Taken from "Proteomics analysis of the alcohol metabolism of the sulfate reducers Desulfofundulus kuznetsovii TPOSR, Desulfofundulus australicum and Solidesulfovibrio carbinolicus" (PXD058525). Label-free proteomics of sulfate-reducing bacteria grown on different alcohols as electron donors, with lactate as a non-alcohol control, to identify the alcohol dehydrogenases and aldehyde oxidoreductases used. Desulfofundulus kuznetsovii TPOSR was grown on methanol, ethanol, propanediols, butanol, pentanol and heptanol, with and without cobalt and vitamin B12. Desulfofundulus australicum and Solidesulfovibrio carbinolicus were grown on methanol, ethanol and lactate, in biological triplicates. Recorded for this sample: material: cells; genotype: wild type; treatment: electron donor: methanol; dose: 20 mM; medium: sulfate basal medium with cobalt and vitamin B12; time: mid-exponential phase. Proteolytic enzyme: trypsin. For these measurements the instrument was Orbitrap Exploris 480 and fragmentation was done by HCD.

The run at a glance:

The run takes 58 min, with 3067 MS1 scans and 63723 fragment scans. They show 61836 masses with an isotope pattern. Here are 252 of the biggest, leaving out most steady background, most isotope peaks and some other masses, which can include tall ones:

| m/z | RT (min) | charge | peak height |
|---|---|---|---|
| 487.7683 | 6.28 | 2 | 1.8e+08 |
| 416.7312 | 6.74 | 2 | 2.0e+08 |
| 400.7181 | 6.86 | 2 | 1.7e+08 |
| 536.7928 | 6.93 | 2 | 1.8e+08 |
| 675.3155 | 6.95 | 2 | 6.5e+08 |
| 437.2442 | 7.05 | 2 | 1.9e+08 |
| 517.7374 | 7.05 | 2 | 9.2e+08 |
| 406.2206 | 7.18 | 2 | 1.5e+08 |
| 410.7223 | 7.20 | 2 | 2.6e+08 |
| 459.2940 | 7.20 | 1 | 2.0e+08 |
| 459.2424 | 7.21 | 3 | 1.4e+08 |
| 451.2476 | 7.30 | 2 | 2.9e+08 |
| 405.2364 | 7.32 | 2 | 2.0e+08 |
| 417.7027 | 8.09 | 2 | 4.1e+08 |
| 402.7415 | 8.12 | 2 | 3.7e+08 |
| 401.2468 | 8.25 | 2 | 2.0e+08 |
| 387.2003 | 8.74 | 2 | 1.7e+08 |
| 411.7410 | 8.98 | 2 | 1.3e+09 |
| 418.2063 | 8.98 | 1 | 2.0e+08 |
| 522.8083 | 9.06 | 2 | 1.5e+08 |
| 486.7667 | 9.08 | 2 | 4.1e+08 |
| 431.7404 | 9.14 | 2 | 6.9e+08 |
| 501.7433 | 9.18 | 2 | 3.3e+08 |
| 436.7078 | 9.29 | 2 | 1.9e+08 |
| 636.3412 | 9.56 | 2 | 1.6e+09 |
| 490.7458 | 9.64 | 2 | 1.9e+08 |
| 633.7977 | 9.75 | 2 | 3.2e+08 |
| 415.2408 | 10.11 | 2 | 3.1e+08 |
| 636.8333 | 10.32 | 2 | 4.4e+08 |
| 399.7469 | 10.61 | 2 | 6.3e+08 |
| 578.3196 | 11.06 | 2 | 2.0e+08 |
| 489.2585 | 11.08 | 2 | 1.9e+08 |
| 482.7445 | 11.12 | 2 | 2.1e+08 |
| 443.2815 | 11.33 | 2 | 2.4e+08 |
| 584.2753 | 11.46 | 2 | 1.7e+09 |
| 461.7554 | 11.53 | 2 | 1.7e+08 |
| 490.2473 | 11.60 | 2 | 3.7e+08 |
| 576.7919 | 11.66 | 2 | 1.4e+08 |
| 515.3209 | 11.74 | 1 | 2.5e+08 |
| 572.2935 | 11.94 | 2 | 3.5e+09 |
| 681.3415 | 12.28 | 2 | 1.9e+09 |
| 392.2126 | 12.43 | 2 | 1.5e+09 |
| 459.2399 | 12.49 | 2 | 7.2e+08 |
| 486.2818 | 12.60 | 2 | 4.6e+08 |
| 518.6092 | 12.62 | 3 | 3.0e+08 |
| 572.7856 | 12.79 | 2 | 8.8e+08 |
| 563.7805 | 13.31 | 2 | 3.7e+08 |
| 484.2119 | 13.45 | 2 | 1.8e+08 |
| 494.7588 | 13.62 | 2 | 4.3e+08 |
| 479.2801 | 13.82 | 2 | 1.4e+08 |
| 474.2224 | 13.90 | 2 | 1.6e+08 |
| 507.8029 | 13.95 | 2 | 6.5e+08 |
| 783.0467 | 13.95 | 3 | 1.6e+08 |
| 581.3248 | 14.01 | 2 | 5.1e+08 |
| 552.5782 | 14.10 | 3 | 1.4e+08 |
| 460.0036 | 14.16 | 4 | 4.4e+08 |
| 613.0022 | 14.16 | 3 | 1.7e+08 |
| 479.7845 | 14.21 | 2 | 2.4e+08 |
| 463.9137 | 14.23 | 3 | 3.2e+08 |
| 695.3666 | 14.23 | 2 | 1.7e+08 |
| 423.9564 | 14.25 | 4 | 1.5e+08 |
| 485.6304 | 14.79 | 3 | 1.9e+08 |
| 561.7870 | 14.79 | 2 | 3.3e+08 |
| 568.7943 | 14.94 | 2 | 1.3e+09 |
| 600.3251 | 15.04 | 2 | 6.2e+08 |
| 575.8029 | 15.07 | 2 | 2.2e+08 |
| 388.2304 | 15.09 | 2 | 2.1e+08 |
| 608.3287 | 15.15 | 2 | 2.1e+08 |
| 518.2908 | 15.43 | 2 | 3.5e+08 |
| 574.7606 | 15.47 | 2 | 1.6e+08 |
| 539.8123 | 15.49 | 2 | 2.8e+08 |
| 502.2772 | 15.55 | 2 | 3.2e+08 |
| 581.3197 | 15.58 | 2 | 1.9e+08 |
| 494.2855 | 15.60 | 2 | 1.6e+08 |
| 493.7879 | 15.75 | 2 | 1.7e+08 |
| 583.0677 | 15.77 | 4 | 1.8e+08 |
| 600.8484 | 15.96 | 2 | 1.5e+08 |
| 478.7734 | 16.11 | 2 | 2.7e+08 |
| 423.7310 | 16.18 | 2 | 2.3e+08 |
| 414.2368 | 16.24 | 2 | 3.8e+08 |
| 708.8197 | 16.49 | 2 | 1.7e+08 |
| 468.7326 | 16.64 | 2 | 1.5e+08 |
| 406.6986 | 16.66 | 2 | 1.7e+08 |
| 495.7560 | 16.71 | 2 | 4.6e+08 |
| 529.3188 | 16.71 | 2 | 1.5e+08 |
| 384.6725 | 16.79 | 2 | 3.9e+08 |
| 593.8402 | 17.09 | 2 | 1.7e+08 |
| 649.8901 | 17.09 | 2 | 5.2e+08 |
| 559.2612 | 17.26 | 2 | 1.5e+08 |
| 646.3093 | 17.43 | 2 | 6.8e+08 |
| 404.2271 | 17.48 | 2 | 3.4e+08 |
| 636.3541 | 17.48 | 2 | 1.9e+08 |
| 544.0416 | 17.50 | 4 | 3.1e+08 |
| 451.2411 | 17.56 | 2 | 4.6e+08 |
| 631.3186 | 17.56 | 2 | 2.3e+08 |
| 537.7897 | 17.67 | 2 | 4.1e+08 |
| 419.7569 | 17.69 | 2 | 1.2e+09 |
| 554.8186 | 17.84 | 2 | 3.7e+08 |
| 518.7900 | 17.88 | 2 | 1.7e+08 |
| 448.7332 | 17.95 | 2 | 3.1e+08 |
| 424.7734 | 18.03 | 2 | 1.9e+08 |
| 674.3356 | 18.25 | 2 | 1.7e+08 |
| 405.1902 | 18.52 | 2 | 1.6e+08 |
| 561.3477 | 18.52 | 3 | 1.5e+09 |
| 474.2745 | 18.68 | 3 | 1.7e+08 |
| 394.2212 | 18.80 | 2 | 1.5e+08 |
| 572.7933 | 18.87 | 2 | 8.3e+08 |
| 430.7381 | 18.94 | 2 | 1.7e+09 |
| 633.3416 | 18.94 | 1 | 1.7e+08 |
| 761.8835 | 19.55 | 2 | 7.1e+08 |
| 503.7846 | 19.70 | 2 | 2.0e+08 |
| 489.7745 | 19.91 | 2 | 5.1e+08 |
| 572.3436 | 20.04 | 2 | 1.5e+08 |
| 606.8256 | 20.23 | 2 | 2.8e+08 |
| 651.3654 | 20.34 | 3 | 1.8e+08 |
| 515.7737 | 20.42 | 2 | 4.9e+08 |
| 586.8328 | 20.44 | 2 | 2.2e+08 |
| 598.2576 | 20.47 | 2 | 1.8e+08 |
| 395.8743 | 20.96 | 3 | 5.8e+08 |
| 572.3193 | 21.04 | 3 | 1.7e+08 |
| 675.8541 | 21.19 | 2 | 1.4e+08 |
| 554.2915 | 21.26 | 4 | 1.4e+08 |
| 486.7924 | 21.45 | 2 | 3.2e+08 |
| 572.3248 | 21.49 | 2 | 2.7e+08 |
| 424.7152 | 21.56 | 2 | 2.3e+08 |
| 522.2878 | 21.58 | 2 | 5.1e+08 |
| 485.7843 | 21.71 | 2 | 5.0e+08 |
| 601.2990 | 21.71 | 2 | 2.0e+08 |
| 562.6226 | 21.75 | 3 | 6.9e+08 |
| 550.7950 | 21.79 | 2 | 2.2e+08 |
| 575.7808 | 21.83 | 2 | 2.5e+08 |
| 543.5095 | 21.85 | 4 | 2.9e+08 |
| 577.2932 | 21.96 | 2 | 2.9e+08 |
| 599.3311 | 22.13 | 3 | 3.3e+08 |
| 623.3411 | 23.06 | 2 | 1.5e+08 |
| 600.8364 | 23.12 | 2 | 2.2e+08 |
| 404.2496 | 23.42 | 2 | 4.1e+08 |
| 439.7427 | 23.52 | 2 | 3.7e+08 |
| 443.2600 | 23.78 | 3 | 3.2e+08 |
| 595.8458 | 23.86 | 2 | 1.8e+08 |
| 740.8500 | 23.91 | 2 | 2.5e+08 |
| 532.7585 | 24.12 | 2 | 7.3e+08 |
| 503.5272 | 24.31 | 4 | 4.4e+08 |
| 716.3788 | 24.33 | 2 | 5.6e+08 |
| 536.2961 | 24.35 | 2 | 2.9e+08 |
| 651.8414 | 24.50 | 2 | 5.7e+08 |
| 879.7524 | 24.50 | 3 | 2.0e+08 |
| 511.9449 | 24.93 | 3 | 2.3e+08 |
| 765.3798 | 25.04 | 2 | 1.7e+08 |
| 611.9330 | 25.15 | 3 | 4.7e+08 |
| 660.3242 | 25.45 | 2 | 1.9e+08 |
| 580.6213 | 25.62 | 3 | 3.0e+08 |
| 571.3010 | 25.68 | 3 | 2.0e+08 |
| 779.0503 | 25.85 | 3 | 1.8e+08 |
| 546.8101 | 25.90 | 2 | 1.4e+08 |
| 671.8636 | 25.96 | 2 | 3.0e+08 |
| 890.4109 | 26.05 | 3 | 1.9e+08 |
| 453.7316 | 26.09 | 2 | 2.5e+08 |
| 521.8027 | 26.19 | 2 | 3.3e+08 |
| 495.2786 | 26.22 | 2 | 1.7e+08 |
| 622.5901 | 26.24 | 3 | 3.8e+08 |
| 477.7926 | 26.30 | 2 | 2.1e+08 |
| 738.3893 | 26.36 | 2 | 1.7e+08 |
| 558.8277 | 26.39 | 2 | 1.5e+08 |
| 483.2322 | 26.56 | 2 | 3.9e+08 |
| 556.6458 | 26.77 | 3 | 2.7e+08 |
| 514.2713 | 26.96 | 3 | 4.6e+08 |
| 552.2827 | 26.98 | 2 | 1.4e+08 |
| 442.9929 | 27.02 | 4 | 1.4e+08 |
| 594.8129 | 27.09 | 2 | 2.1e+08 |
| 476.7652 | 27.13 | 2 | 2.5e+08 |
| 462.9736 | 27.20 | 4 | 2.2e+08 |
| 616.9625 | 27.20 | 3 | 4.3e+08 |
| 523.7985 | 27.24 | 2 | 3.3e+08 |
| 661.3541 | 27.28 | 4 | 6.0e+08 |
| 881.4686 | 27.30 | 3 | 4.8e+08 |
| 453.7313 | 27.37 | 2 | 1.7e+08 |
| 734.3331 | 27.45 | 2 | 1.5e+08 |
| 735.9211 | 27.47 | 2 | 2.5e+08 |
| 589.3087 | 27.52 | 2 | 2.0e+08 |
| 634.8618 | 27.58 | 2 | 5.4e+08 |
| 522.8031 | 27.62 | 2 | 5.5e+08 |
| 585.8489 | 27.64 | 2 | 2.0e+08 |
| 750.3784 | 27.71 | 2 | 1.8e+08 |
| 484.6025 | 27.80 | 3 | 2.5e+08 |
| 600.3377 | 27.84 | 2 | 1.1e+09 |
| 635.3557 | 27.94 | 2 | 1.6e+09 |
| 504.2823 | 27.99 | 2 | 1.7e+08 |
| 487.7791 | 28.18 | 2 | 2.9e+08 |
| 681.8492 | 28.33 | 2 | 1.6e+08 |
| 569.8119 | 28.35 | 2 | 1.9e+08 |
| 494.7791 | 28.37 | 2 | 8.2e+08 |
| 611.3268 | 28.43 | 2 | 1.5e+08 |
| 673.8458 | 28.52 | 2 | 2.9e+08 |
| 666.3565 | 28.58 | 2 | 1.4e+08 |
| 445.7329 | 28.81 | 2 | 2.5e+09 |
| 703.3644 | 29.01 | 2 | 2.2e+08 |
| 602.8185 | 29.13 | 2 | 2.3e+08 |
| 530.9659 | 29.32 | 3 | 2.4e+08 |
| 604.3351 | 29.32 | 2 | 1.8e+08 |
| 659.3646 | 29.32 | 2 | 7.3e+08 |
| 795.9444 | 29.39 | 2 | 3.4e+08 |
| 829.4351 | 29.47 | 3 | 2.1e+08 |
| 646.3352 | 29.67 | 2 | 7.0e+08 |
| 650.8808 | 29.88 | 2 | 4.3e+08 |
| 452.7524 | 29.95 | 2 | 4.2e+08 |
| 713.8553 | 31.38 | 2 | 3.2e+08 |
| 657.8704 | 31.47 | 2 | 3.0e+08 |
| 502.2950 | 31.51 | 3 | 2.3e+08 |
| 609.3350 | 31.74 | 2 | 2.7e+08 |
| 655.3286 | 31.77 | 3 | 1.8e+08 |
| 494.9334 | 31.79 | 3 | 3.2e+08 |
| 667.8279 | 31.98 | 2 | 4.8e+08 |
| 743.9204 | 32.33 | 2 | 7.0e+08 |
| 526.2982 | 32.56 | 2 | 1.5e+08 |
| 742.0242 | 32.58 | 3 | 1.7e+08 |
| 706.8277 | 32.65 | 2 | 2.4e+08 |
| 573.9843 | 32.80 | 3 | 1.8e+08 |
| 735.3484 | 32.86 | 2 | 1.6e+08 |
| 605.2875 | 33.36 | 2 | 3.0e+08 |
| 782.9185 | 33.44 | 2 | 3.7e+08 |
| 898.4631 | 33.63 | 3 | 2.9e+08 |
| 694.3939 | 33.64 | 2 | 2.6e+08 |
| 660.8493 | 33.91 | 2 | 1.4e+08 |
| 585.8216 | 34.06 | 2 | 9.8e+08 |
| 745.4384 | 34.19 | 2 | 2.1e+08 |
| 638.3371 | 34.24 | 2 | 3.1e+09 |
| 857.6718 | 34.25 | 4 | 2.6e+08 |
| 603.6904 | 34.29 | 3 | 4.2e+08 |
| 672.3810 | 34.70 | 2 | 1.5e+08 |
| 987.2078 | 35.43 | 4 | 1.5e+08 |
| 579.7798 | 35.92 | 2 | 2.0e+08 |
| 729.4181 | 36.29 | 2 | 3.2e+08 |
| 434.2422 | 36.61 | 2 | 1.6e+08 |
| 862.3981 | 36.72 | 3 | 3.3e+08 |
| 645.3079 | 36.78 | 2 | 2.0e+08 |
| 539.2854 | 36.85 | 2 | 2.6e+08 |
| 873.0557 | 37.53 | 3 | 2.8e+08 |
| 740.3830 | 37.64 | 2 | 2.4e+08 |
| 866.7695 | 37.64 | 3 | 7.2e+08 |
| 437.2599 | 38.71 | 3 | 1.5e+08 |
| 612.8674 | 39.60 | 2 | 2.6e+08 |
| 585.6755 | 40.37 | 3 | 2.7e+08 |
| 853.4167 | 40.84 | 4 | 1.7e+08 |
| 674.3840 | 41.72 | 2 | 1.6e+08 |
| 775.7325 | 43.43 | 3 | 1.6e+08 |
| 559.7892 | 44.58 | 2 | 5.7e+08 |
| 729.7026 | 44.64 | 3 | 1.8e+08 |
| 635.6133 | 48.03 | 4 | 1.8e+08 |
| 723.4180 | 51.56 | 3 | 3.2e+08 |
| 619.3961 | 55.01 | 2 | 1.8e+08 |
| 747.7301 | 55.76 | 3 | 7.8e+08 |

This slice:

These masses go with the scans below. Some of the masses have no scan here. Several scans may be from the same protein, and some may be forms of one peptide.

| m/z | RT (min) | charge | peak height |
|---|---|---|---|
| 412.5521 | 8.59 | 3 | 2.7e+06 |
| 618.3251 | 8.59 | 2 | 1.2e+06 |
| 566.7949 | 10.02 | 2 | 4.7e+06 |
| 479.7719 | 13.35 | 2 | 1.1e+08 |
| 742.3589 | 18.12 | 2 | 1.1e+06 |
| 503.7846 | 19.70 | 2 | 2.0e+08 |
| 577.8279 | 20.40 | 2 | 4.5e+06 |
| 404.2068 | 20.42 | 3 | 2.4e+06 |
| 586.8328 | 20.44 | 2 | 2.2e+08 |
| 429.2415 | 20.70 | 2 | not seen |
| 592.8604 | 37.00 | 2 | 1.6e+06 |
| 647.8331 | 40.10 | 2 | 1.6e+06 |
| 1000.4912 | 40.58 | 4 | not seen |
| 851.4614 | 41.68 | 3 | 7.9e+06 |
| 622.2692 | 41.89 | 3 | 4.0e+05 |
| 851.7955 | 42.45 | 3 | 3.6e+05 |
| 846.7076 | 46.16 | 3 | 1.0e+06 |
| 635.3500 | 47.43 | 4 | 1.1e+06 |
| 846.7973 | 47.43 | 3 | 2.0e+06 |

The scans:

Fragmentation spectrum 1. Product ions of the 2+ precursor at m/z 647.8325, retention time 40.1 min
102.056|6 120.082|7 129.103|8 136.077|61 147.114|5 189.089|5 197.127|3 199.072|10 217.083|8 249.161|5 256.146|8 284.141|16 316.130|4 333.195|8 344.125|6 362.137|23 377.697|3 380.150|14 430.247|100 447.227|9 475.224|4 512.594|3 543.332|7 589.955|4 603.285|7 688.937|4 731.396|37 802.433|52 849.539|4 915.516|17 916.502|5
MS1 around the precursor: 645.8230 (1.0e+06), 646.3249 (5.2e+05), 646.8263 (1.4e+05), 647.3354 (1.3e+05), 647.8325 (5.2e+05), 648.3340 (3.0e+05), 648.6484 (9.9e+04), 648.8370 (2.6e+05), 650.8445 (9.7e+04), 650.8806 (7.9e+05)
Peptide matches:
#1 ESYLAGMIPWK (prob. 0.99)
Peak labels: a1+ at 102.056, y1-H2O+ at 129.103, imm Y at 136.077, y1+ at 147.114, a2+ at 189.089, b2-H2O+ at 199.072, b2+ at 217.083, int PW-CO at 256.146, int PW at 284.141, y2+ at 333.195, b3-H2O+ at 362.137, b3+ at 380.150, y3+ at 430.247, b4-H2O+ at 475.224, y4+ at 543.332, b6-H2O+ at 603.285, y6+ at 731.396, y7+ at 802.433, y8+ at 915.516

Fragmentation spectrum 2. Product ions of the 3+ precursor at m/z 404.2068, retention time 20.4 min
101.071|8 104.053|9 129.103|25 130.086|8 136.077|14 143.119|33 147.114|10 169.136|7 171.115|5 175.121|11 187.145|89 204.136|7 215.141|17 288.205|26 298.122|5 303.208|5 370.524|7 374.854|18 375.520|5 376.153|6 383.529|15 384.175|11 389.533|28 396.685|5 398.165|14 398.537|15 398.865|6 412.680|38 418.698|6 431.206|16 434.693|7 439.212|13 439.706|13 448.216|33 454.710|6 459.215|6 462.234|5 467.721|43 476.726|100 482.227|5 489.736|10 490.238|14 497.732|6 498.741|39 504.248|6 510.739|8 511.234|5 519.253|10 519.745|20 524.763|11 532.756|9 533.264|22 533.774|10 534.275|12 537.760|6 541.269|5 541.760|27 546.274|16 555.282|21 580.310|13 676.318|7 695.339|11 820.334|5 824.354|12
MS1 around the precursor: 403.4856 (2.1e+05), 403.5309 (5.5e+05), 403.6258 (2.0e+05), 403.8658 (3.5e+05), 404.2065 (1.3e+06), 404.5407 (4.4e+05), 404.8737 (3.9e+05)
Peptide matches:
#1 TLTPSEQLVGK and a calcium ion in place of two protons (+37.947 Da), position not fixed by the fragments (prob. 0.90)
Peak labels: imm Q at 101.071, y1-H2O+ at 129.103, y1-NH3+ at 130.086, y1+ at 147.114, a2+ at 187.145, y2+ at 204.136, b2+ at 215.141, y3+ at 303.208, y10+++ at 370.524, y8-H2O++ at 439.212, y8-NH3++ at 439.706, y8++ at 448.216, y9-H2O++ at 489.736, y9++ at 498.741, y10-H2O++ at 546.274, y10++ at 555.282

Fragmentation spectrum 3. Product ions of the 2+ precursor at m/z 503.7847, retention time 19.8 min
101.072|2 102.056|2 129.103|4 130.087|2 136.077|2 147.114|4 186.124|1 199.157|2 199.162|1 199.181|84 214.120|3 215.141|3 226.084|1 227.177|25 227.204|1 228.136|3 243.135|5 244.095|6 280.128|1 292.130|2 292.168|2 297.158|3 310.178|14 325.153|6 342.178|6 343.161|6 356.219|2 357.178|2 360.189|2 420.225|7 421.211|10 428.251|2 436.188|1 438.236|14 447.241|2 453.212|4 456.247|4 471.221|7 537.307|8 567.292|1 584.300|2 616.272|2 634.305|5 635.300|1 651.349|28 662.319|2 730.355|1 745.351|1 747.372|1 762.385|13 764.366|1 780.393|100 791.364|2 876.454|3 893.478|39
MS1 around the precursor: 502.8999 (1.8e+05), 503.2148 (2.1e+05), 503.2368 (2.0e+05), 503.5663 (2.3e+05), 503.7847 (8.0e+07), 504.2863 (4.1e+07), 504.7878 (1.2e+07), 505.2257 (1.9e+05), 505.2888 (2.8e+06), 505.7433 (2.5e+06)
Peptide matches:
#1 LLENVQYK (prob. 0.99)
Peak labels: imm Q at 101.072, imm E at 102.056, y1-H2O+ at 129.103, y1-NH3+ at 130.087, imm Y at 136.077, y1+ at 147.114, int NV-CO at 186.124, a2+ at 199.181, int NV at 214.120, int LE-CO at 215.141, int EN-H2O at 226.084, b2+ at 227.177, int VQ at 228.136, int LE at 243.135, int EN at 244.095, int QY at 292.130, y2-H2O+ at 292.168, y2+ at 310.178, int ENV-H2O at 325.153, int NVQ at 342.178, int ENV at 343.161, b3+ at 356.219, int LEN at 357.178, y3-H2O+ at 420.225, y3-NH3+ at 421.211, y3+ at 438.236, y7++ at 447.241, int LENV at 456.247, int ENVQ at 471.221, y4+ at 537.307, y5+ at 651.349, y6-H2O+ at 762.385, y6+ at 780.393, y7-NH3+ at 876.454, y7+ at 893.478

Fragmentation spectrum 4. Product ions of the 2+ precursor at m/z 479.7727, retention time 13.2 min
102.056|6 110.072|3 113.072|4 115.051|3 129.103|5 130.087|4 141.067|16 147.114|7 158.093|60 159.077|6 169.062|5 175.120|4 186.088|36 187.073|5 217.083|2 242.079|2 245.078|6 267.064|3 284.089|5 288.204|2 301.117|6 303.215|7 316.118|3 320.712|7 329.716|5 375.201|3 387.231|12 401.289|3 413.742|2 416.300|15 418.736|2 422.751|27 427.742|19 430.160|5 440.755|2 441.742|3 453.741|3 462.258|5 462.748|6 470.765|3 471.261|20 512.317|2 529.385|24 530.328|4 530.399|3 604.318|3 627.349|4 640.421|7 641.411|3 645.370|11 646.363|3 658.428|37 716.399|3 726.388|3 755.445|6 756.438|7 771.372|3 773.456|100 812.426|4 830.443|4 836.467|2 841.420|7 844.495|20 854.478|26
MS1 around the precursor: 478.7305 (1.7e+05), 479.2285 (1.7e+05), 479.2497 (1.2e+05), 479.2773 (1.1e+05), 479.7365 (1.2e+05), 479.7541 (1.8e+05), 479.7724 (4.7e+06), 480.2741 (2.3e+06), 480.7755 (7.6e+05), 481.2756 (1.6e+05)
Peptide matches:
#1 NADELLRK (prob. 0.99)
Peak labels: imm E at 102.056, y1-H2O+ at 129.103, y1-NH3+ at 130.087, y1+ at 147.114, a2+ at 158.093, int AD-CO at 159.077, b2-NH3+ at 169.062, b2+ at 186.088, int AD at 187.073, int DE-CO at 217.083, int DE at 245.078, b3-NH3+ at 284.089, b3+ at 301.117, y2+ at 303.215, int ADE at 316.118, y5-H2O++ at 320.712, y5++ at 329.716, y6++ at 387.231, y7-H2O++ at 413.742, y3+ at 416.300, y7++ at 422.751, b4+ at 430.160, p-H2O++ at 470.765, p-NH3++ at 471.261, y4+ at 529.385, y5-H2O+ at 640.421, y5+ at 658.428, y6-H2O+ at 755.445, y6+ at 773.456, b7+ at 812.426, y7+ at 844.495

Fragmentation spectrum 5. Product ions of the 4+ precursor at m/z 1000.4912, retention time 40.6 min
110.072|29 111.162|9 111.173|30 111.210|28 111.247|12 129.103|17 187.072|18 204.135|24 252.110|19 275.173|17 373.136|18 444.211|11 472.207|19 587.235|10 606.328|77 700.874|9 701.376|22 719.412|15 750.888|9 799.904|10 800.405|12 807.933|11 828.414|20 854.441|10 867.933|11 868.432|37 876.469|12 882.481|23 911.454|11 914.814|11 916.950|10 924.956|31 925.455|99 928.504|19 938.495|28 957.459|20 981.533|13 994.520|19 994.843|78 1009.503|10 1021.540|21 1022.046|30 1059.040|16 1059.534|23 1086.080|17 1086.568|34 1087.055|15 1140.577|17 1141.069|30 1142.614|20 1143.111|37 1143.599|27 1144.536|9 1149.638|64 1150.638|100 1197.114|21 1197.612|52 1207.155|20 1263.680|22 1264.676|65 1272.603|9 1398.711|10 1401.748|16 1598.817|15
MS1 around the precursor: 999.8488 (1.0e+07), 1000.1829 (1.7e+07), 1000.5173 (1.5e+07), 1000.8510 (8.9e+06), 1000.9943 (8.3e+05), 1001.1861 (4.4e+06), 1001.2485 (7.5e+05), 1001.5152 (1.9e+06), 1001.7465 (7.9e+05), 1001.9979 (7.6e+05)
Peptide matches: unidentified
Some peaks fit a peptide that may have been co-isolated: GEADVDKLEWGALNVHNPAVYLPSFAGK [z=3] - b2+ at 187.072, y2+ at 204.135, y3+ at 275.173, b4+ at 373.136, b5+ at 472.207, y6+ at 606.328, y7+ at 719.412, b8+ at 828.414, b9+ at 957.459, y11+ at 1149.638, y12+ at 1263.680

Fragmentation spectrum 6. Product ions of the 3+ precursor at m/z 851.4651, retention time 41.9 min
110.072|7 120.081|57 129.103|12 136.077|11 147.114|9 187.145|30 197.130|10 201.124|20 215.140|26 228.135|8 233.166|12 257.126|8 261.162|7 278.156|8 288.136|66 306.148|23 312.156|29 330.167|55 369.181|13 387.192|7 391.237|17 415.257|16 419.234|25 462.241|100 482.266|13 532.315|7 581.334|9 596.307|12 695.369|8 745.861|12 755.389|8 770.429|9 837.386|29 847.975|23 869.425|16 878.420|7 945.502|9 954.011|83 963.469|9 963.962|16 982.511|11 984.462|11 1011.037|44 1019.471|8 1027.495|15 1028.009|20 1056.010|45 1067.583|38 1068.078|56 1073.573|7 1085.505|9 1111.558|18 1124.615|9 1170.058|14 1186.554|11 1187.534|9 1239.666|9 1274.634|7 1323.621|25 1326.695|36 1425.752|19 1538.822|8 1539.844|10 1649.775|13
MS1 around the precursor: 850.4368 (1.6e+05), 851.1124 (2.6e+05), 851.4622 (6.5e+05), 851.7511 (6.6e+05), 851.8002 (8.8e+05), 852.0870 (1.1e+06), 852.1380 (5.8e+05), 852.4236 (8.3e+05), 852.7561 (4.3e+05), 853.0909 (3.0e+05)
Peptide matches:
#1 GTFIINPDGVLVSKEINFYNVGR (prob. 0.99)
Peak labels: imm F at 120.081, imm Y at 136.077, a3+ at 278.156, b3-H2O+ at 288.136, b3+ at 306.148, int PDGV at 369.181, a4+ at 391.237, b4+ at 419.234, int PDGVL at 482.266, b5+ at 532.315, int PDGVLV at 581.334, y6+ at 755.389, y15++ at 847.975, y7+ at 869.425, y17-NH3++ at 945.502, y17++ at 954.011, y8+ at 982.511, y18++ at 1011.037, y19++ at 1067.583, y19++ M+1 at 1068.078, y9+ at 1111.558, y10+ at 1239.666, y11+ at 1326.695, y12+ at 1425.752, y13+ at 1538.822
Further peaks fit a co-eluting peptide: ITDIGGAAVEGFVHTTFPYDPSMK [z=3] - y1+ at 147.114, b2+ at 215.140, b3+ at 330.167, y4+ at 462.241, y7+ at 837.386, y8+ at 984.462, y9+ at 1085.505, y10+ at 1186.554, y11+ at 1323.621

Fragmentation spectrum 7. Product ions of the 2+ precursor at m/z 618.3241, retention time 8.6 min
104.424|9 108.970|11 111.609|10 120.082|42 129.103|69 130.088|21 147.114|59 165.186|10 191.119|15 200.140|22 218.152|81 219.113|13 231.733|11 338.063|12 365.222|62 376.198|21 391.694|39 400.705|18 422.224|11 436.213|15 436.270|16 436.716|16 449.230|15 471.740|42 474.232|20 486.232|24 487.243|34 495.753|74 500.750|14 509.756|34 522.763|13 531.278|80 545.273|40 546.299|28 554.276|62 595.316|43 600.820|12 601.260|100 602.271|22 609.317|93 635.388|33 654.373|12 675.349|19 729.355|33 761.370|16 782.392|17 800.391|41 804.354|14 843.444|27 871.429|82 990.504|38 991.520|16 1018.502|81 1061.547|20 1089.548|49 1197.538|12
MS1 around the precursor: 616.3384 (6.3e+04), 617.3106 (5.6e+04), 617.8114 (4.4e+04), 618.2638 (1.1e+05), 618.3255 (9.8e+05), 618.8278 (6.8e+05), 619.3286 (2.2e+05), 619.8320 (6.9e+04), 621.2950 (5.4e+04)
Peptide matches:
#1 RAEEDKAAFAK (prob. 0.99)
Peak labels: imm F at 120.082, y1-H2O+ at 129.103, y1-NH3+ at 130.088, y1+ at 147.114, int AF-CO at 191.119, y2-H2O+ at 200.140, y2+ at 218.152, int AF at 219.113, y3+ at 365.222, b7-H2O++ at 391.694, b7++ at 400.705, b8++ at 436.213, b8++ M+1 at 436.716, b4+ at 486.232, y9-H2O++ at 495.753, b9-H2O++ at 500.750, b9++ at 509.756, y10-H2O++ at 531.278, b10++ at 545.273, b5+ at 601.260, p-H2O++ at 609.317, y6+ at 635.388, b6+ at 729.355, b7-H2O+ at 782.392, b7+ at 800.391, b8+ at 871.429, y9-H2O+ at 990.504, b9+ at 1018.502, y10-H2O+ at 1061.547, b10+ at 1089.548

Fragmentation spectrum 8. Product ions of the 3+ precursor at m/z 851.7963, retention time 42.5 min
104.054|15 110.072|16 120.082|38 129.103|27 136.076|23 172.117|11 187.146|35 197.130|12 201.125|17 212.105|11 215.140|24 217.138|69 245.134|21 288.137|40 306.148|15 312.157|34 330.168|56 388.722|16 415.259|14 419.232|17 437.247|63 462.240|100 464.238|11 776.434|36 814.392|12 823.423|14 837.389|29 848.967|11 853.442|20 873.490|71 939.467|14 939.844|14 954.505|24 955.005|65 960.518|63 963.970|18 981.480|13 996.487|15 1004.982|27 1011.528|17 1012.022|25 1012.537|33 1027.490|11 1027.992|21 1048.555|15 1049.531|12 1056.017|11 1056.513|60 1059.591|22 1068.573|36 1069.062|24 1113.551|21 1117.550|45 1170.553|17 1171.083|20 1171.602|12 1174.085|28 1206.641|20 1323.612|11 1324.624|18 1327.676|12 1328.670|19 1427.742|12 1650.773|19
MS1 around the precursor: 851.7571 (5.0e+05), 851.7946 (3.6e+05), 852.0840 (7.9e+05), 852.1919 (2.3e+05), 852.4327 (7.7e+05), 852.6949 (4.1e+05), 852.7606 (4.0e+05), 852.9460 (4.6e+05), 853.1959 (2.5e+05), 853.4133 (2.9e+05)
Peptide matches:
#1 GTFIINPDGVLVSKEINFYN(+0.98)VGR (prob. 0.30)
#2 GTFIINPDGVLVSKEIN(+0.98)FYNVGR (prob. 0.25)
The site of the modification is ambiguous.
Peak labels (top candidate): imm F at 120.082, imm Y at 136.076, b3-H2O+ at 288.137, b3+ at 306.148, b4+ at 419.232, y17++ at 954.505, y18++ at 1011.528, y18++ M+1 at 1012.022, y11+ at 1327.676

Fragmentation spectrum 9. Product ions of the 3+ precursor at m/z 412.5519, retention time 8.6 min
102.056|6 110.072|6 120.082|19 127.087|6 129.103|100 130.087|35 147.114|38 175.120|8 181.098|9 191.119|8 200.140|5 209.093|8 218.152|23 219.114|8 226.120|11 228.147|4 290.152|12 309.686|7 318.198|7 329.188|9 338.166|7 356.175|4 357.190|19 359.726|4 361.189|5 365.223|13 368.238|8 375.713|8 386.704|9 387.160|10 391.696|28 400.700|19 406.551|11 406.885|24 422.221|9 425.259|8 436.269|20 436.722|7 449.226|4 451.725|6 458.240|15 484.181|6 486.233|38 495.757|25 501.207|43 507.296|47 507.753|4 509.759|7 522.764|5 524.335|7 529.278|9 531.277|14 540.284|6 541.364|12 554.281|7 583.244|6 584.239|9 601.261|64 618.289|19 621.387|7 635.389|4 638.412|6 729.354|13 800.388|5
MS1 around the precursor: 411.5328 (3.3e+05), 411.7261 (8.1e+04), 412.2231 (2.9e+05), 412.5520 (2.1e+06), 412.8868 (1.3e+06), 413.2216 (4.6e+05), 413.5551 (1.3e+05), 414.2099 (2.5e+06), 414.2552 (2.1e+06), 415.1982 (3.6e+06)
The same neutral mass as scan 7, at another charge and at about the same time. Shared peaks include scan 7's b6+, b7+, b7++, b9++, y1+, y2+, y3+ and y6+.
Peptide matches:
#1 RAEEDKAAFAK (prob. 0.99)
Peak labels: imm E at 102.056, imm F at 120.082, y1-H2O+ at 129.103, y1-NH3+ at 130.087, y1+ at 147.114, int AF-CO at 191.119, y2-H2O+ at 200.140, y2+ at 218.152, int AF at 219.114, b2+ at 228.147, int AAF at 290.152, y6-NH3++ at 309.686, y6++ at 318.198, b6-H2O++ at 356.175, b3+ at 357.190, int AAFA at 361.189, y3+ at 365.223, y7++ at 375.713, b7-H2O++ at 391.696, b7++ at 400.700, p-H2O+++ at 406.551, a4+ at 458.240, b4+ at 486.233, y9-H2O++ at 495.757, y5+ at 507.296, b9++ at 509.759, y10-H2O++ at 531.277, b5-H2O+ at 583.244, b5-NH3+ at 584.239, b5+ at 601.261, y6+ at 635.389, b6+ at 729.354, b7+ at 800.388

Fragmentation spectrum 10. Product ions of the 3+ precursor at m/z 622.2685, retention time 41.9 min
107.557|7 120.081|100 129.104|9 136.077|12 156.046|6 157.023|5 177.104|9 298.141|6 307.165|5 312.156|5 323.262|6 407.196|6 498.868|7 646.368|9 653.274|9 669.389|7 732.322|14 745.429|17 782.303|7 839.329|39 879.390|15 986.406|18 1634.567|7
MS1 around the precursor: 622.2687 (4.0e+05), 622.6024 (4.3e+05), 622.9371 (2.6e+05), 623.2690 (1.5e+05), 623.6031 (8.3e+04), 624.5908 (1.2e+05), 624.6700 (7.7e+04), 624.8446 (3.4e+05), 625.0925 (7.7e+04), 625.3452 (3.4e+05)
Peptide matches:
#1 VYDPAEGFFGEMDMEK (prob. 0.90)
Peak labels: imm F at 120.081, y1-H2O+ at 129.104, imm Y at 136.077, int PAE at 298.141, y3+ at 407.196, y5+ at 653.274, b7+ at 732.322, y6+ at 782.303, y7+ at 839.329, b8+ at 879.390, y8+ at 986.406

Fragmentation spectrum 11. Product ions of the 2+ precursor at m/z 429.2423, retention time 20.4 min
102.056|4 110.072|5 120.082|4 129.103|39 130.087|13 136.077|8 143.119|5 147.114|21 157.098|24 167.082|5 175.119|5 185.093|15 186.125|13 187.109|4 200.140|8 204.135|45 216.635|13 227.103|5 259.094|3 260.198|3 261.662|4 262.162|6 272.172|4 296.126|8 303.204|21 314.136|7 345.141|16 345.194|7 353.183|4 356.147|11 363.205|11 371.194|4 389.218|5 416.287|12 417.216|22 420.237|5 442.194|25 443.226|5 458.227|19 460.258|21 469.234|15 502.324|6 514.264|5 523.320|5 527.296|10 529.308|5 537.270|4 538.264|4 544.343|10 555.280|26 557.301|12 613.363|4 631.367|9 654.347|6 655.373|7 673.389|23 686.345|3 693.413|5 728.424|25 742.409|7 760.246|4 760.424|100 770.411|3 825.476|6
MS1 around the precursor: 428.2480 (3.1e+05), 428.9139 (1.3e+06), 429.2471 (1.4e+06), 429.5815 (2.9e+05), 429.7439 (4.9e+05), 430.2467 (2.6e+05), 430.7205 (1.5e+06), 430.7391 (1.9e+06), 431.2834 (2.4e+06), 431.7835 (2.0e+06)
Relative to scan 2, the neutral mass is about 353.13 Da lighter. Recurring here: that scan's y1+, y2+ and y3+.
Peptide matches:
#1 PSEQLVGK (prob. 0.99)
Peak labels: imm E at 102.056, y1-H2O+ at 129.103, y1-NH3+ at 130.087, y1+ at 147.114, a2+ at 157.098, b2-H2O+ at 167.082, b2+ at 185.093, y2-H2O+ at 186.125, y2-NH3+ at 187.109, y2+ at 204.135, b3-H2O+ at 296.126, y3+ at 303.204, b3+ at 314.136, int SEQ at 345.141, int EQL-H2O at 353.183, int EQL at 371.194, y4+ at 416.287, p-H2O++ at 420.237, b4+ at 442.194, int SEQL at 458.227, b5-H2O+ at 537.270, y5+ at 544.343, b5+ at 555.280, b6+ at 654.347, y6-H2O+ at 655.373, y6+ at 673.389, y7-H2O+ at 742.409, y7+ at 760.424

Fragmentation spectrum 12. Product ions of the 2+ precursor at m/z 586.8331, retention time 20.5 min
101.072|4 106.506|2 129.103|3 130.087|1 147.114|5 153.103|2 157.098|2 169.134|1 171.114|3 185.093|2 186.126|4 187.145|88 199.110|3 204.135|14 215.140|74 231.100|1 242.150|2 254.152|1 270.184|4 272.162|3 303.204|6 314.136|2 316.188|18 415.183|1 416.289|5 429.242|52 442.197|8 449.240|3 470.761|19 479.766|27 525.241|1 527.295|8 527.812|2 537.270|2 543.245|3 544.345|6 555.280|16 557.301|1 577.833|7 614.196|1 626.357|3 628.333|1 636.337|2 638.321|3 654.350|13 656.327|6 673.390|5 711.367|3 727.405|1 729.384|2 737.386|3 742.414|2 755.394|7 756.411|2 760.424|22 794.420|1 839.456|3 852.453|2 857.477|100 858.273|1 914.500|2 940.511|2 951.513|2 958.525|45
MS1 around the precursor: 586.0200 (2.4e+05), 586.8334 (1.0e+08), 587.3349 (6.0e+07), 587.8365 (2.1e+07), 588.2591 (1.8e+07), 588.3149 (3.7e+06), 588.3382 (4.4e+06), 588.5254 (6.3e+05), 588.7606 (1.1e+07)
Relative to scan 2, the neutral mass is about 37.95 Da lighter. Recurring here: scan 2's b2+, y1+, y2+ and y3+. Moved by the same mass, divided by the ion's charge: that scan's y8++ to 429.242, y9++ to 479.766.
Peptide matches:
#1 TLTPSEQLVGK (prob. 0.99)
Peak labels: imm Q at 101.072, y1-H2O+ at 129.103, y1-NH3+ at 130.087, y1+ at 147.114, int VG at 157.098, int TP-CO at 171.114, int PS at 185.093, y2-H2O+ at 186.126, a2+ at 187.145, int TP at 199.110, y2+ at 204.135, b2+ at 215.140, int QL at 242.150, int LVG at 270.184, y3+ at 303.204, int PSE at 314.136, b3+ at 316.188, int TPSE at 415.183, y4+ at 416.289, y8++ at 429.242, int PSEQ at 442.197, y9-H2O++ at 470.761, y9++ at 479.766, y5+ at 544.345, int PSEQL at 555.280, p-H2O++ at 577.833, int PSEQLV at 654.350, y6+ at 673.390, y7-H2O+ at 742.414, y7+ at 760.424, b8-H2O+ at 852.453, y8+ at 857.477, y9-H2O+ at 940.511, b9-H2O+ at 951.513, y9+ at 958.525

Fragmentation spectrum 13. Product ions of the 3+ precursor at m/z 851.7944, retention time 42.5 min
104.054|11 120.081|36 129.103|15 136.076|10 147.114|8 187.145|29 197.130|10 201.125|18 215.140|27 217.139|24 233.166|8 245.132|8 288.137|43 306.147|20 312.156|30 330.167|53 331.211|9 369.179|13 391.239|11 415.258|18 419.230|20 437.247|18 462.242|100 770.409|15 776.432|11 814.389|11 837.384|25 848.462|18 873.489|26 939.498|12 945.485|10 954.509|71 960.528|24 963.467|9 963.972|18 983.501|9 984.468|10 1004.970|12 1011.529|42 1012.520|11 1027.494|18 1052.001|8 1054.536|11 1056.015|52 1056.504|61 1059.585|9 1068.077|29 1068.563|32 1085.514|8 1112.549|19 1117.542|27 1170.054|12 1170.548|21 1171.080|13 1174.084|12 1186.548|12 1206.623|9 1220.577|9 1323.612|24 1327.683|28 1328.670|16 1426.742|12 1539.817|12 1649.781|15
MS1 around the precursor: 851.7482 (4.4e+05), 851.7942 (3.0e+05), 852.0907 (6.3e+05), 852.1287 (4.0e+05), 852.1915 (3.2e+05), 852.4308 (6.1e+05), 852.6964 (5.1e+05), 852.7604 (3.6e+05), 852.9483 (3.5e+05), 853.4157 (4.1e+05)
Relative to scan 6, this peptide measures about 0.99 Da heavier. Recurring here: scan 6's b3+ and b4+. Shifted by that mass: scan 6's y8+ to 983.501, y9+ to 1112.549, y11+ to 1327.683, y12+ to 1426.742, y13+ to 1539.817.
Peptide matches:
#1 GTFIINPDGVLVSKEINFYN(+0.98)VGR (prob. 0.55)
#2 GTFIINPDGVLVSKEIN(+0.98)FYNVGR (prob. 0.35)
The site of the modification is ambiguous.
Peak labels (top candidate): imm F at 120.081, imm Y at 136.076, b3-H2O+ at 288.137, b3+ at 306.147, y3+ at 331.211, int PDGV at 369.179, a4+ at 391.239, b4+ at 419.230, y13++ at 770.409, y15++ at 848.462, y17-H2O++ at 945.485, y17++ at 954.509, y8+ at 983.501, y18++ at 1011.529, b19++ at 1054.536, y19++ at 1068.077, y9+ at 1112.549, y11+ at 1327.683, y12+ at 1426.742, y13+ at 1539.817

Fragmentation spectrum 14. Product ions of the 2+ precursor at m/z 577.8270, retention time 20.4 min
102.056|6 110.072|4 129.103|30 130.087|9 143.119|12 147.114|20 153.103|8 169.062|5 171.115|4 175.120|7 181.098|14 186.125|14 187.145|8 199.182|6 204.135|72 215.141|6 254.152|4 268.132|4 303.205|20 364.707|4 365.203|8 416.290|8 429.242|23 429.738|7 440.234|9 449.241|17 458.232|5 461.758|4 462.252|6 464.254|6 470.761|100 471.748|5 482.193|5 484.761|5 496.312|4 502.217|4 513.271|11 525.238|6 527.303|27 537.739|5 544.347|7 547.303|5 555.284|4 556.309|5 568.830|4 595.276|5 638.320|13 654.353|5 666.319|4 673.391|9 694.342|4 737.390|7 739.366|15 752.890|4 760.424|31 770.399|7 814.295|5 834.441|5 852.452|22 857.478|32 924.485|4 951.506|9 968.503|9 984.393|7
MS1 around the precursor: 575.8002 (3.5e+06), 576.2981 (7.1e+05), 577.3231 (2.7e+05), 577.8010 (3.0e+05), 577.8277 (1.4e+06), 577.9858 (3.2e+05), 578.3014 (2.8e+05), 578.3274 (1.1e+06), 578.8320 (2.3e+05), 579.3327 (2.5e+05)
Relative to scan 12, the neutral mass is about 18.01 Da lighter. Shared peaks include that scan's y2+, y3+, y4+, y5+, y6+, y7+, y8+ and y8++. Moved by the same mass, divided by the ion's charge: scan 12's y9++ to 470.761.
Peptide matches:
#1 TLT(-18.01)PSEQLVGK (prob. 0.90)
Peak labels: imm E at 102.056, y1-H2O+ at 129.103, y1-NH3+ at 130.087, y1+ at 147.114, int T(-18.01)P-CO at 153.103, int T(-18.01)P at 181.098, y2-H2O+ at 186.125, a2+ at 187.145, y2+ at 204.135, b2+ at 215.141, int T(-18.01)PS at 268.132, y3+ at 303.205, y4+ at 416.290, y8++ at 429.242, y9-H2O++ at 461.758, y9-NH3++ at 462.252, b5-H2O+ at 464.254, y9++ at 470.761, y10++ at 527.303, y5+ at 544.347, int PSEQL at 555.284, int PSEQLV at 654.353, y6+ at 673.391, b7+ at 739.366, y7+ at 760.424, b8-H2O+ at 834.441, b8+ at 852.452, y8+ at 857.478

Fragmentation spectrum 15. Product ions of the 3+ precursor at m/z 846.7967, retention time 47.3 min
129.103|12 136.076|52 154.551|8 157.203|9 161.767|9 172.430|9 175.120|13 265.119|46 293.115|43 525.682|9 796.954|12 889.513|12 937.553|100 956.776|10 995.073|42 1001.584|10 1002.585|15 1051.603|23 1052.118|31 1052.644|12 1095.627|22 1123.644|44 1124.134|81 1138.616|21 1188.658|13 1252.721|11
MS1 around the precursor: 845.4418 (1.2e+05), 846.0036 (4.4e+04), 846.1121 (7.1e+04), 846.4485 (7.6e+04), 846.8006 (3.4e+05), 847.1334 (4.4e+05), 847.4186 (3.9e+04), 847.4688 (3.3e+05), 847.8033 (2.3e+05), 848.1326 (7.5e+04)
Peptide matches:
#1 YEGSLDPALLDLLHQVSKAEALR (prob. 0.90)
Peak labels: imm Y at 136.076, y1+ at 175.120, a2+ at 265.119, b2+ at 293.115, y14++ at 796.954, y17++ at 937.553, y18++ at 995.073, y9+ at 1001.584, y19++ at 1051.603, y21++ at 1123.644, y10+ at 1138.616

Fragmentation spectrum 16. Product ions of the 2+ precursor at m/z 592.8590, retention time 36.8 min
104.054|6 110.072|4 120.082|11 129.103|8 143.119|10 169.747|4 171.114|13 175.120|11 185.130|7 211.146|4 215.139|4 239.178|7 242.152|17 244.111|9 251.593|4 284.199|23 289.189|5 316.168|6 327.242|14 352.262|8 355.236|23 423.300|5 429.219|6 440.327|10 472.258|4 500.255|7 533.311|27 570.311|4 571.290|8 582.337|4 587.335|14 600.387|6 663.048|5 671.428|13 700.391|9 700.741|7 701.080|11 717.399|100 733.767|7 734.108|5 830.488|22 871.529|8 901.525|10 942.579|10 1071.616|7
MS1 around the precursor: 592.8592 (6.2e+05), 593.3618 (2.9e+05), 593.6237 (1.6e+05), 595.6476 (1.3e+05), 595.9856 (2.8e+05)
Peptide matches:
#1 LGLALPSPFAAK (prob. 0.99)
Peak labels: imm F at 120.082, y1-H2O+ at 129.103, a2+ at 143.119, b2+ at 171.114, int LA at 185.130, int LP at 211.146, int GLA at 242.152, b3+ at 284.199, y3+ at 289.189, int PFA at 316.168, a4+ at 327.242, b4+ at 355.236, int PSPF at 429.219, int PSPFA at 500.255, y5+ at 533.311, int PSPFAA at 571.290, y7+ at 717.399, y8+ at 830.488, y9+ at 901.525, y11+ at 1071.616

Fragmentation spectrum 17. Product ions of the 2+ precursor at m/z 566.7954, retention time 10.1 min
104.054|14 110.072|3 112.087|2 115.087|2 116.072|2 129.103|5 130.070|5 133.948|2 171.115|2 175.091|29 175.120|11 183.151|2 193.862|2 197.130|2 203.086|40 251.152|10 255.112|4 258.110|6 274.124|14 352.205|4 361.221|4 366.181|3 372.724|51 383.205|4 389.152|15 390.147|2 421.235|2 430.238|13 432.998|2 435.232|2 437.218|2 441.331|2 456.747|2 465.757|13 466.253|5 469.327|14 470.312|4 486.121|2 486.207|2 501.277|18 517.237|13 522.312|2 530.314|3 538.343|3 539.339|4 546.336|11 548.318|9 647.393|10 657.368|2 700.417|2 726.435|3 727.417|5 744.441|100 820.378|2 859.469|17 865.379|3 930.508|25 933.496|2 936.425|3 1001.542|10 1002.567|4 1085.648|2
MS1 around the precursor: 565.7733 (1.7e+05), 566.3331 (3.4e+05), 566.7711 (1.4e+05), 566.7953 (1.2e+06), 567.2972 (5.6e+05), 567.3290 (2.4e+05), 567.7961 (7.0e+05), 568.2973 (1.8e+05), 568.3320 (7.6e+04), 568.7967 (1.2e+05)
Peptide matches:
#1 MAADPTGKVSR (prob. 0.99)
Peak labels: imm M at 104.054, imm R-NH3 at 112.087, a2+ at 175.091, y1+ at 175.120, b2+ at 203.086, int AAD at 258.110, b3+ at 274.124, y3+ at 361.221, y7++ at 372.724, b4+ at 389.152, y8-H2O++ at 421.235, y8++ at 430.238, y9-H2O++ at 456.747, y9++ at 465.757, b5+ at 486.207, y10++ at 501.277, y5+ at 546.336, y6+ at 647.393, y7-H2O+ at 726.435, y7-NH3+ at 727.417, y7+ at 744.441, y8+ at 859.469, y9+ at 930.508, y10+ at 1001.542

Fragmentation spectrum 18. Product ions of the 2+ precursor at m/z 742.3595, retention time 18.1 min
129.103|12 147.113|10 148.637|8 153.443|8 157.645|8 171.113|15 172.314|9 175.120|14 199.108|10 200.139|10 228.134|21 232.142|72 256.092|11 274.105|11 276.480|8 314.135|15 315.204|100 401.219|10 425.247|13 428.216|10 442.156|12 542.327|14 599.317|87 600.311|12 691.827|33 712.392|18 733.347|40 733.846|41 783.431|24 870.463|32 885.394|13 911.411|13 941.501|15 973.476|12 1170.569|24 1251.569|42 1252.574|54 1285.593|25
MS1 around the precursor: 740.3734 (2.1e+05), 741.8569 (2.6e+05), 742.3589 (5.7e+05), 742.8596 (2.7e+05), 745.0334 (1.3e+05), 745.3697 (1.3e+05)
Peptide matches:
#1 TPDGGDASALPTPER (prob. 0.99)
Peak labels: a2+ at 171.113, y1+ at 175.120, b2+ at 199.108, b3+ at 314.135, y3+ at 401.219, int PDGGD at 442.156, y5+ at 599.317, y14++ at 691.827, y6+ at 712.392, p-H2O++ at 733.347, p-NH3++ at 733.846, y7+ at 783.431, y8+ at 870.463, b10+ at 885.394, y9+ at 941.501, y12+ at 1170.569, y13+ at 1285.593

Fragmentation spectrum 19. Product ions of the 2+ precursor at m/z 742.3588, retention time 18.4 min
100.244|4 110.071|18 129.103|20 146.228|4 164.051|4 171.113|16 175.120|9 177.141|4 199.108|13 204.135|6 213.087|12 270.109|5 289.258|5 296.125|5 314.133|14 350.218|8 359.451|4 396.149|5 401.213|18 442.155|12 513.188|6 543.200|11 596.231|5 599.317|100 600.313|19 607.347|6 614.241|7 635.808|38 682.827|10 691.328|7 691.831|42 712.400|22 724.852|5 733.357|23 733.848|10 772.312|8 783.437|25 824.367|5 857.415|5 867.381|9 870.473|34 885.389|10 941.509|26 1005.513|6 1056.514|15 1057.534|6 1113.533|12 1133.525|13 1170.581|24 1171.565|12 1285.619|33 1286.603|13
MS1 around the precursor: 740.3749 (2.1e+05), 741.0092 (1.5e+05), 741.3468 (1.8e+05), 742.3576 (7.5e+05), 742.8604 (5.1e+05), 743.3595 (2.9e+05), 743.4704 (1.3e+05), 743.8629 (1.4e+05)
The same precursor as scan 18 and at about the same time. The peaks in common include scan 18's y5+, y6+, y7+, y8+, y9+, y12+, y13+ and y14++.
Peptide matches:
#1 TPDGGDASALPTPER (prob. 0.99)
Peak labels: a2+ at 171.113, y1+ at 175.120, b2+ at 199.108, int PD at 213.087, int PDG at 270.109, b3-H2O+ at 296.125, b3+ at 314.133, y3+ at 401.213, int PDGGD at 442.155, b6+ at 543.200, b7-H2O+ at 596.231, y5+ at 599.317, b7+ at 614.241, y14-H2O++ at 682.827, y14++ at 691.831, y6+ at 712.400, p-H2O++ at 733.357, p-NH3++ at 733.848, b9+ at 772.312, y7+ at 783.437, b10-H2O+ at 867.381, y8+ at 870.473, b10+ at 885.389, y9+ at 941.509, y10+ at 1056.514, y11+ at 1113.533, y12+ at 1170.581, y13+ at 1285.619

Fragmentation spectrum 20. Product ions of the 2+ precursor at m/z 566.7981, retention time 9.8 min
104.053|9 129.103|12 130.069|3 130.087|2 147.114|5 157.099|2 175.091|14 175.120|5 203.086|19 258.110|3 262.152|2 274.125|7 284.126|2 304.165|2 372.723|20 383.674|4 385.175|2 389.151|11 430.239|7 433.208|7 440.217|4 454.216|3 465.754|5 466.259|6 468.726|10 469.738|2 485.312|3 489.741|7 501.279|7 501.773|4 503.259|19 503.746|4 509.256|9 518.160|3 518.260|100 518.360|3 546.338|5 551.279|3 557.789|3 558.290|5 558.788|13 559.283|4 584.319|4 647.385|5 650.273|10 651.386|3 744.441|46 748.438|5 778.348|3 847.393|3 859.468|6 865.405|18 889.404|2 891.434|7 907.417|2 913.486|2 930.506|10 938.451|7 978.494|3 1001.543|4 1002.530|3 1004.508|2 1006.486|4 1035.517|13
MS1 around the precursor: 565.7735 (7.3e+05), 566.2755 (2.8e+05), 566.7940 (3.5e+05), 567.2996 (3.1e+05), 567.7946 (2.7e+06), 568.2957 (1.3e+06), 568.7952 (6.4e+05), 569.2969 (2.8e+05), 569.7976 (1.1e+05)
Same precursor as scan 17 and at about the same time. The peaks in common include that scan's y7+, y7++, y8+, y8++, y9+, y9++, y10+ and y10++.
Peptide matches:
#1 MAADPTGKVSR (prob. 0.99)
Peak labels: imm M at 104.053, a2+ at 175.091, y1+ at 175.120, b2+ at 203.086, int AAD at 258.110, y2+ at 262.152, b3+ at 274.125, int ADP at 284.126, y7++ at 372.723, int ADPT at 385.175, b4+ at 389.151, y8++ at 430.239, y9++ at 465.754, y9++ M+1 at 466.259, y10++ at 501.279, y5+ at 546.338, p-H2O++ at 557.789, y6+ at 647.385, y7+ at 744.441, y8+ at 859.468, y9-NH3+ at 913.486, y9+ at 930.506, y10+ at 1001.543

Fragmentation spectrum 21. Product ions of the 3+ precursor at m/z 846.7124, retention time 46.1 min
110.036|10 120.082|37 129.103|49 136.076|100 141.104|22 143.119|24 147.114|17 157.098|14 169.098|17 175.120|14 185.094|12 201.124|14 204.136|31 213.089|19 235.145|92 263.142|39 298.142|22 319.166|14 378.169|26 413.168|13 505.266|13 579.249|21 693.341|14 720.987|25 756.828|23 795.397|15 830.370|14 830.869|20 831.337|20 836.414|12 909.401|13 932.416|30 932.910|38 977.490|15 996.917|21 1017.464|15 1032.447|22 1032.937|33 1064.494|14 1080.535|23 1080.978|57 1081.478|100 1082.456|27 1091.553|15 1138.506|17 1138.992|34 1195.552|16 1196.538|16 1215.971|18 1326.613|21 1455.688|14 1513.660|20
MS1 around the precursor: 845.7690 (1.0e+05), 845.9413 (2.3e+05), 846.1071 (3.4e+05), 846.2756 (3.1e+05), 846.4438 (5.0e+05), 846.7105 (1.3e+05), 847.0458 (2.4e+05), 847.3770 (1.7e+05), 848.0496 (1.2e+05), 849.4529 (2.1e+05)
Peptide matches:
#1 VYDPAEGFFGEMDMEKLMEDGK (prob. 0.90)
Peak labels: imm F at 120.082, y1-H2O+ at 129.103, imm Y at 136.076, int PA-CO at 141.104, y1+ at 147.114, int PA at 169.098, int DP-CO at 185.094, y2+ at 204.136, int DP at 213.089, a2+ at 235.145, b2+ at 263.142, int PAE at 298.142, y3+ at 319.166, b3+ at 378.169, int DPAE at 413.168, y5+ at 579.249, y19+++ at 720.987, y13++ at 756.828, y14++ at 830.370, y14++ M+1 at 830.869, y16++ at 932.416, y16++ M+1 at 932.910, y18++ at 1032.447, y19++ at 1080.978, y19++ M+1 at 1081.478, y10+ at 1195.552

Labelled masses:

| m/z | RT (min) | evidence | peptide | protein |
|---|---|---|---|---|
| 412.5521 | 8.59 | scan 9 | RAEEDKAAFAK | Outer membrane protein assembly factor (A0A4P6HQS6) |
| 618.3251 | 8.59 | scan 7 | RAEEDKAAFAK | Outer membrane protein assembly factor (A0A4P6HQS6) |
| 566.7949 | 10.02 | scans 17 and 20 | MAADPTGKVSR | Alkyl hydroperoxide reductase C (A0A4P6HPY9) |
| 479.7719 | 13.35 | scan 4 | NADELLRK | Alkyl hydroperoxide reductase C (A0A4P6HPY9) |
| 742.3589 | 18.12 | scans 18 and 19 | TPDGGDASALPTPER | Outer membrane protein assembly factor (A0A4P6HQS6) |
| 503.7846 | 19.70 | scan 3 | LLENVQYK | Alkyl hydroperoxide reductase C (A0A4P6HPY9) |
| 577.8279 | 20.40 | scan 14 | TLT(-18.01)PSEQLVGK | Alkyl hydroperoxide reductase C (A0A4P6HPY9) |
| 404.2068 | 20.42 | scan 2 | TLTPSEQLVGK plus a calcium ion in place of two protons (+37.947 Da), site not determined | Alkyl hydroperoxide reductase C (A0A4P6HPY9) |
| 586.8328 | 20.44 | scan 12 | TLTPSEQLVGK | Alkyl hydroperoxide reductase C (A0A4P6HPY9) |
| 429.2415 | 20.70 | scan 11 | PSEQLVGK | Alkyl hydroperoxide reductase C (A0A4P6HPY9) |
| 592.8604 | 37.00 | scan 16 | LGLALPSPFAAK | Outer membrane protein assembly factor (A0A4P6HQS6) |
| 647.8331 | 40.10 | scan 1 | ESYLAGMIPWK | Outer membrane protein assembly factor (A0A4P6HQS6) |
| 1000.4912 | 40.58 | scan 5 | unlabelled | - |
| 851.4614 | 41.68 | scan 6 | GTFIINPDGVLVSKEINFYNVGR | Alkyl hydroperoxide reductase C (A0A4P6HPY9) |
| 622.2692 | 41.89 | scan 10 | VYDPAEGFFGEMDMEK | Alkyl hydroperoxide reductase C (A0A4P6HPY9) |
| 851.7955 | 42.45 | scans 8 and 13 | GTFIINPDGVLVSKEINFYN(+0.98)VGR (site uncertain) | Alkyl hydroperoxide reductase C (A0A4P6HPY9) |
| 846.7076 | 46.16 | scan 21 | VYDPAEGFFGEMDMEKLMEDGK | Alkyl hydroperoxide reductase C (A0A4P6HPY9) |
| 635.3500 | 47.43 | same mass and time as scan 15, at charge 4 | YEGSLDPALLDLLHQVSKAEALR | Outer membrane protein assembly factor (A0A4P6HQS6) |
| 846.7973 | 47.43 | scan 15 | YEGSLDPALLDLLHQVSKAEALR | Outer membrane protein assembly factor (A0A4P6HQS6) |

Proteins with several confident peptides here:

- Scans 1, 7, 9, 15, 16, 18 and 19: 5 peptides of Outer membrane protein assembly factor (C3Y92_15400, A0A4P6HQS6, Solidesulfovibrio carbinolicus). These scans cover residues 49-71, 84-94, 138-164 and 228-238 of its 611 residues.
- Scans 2, 3, 4, 6, 10, 11, 12, 13, 14, 17, 20 and 21: 8 peptides of Alkyl hydroperoxide reductase C (C3Y92_16600, A0A4P6HPY9, Solidesulfovibrio carbinolicus). These scans cover residues 32-53, 109-127, 142-172 and 197-207 of its 213 residues. Scan 8 may belong here too.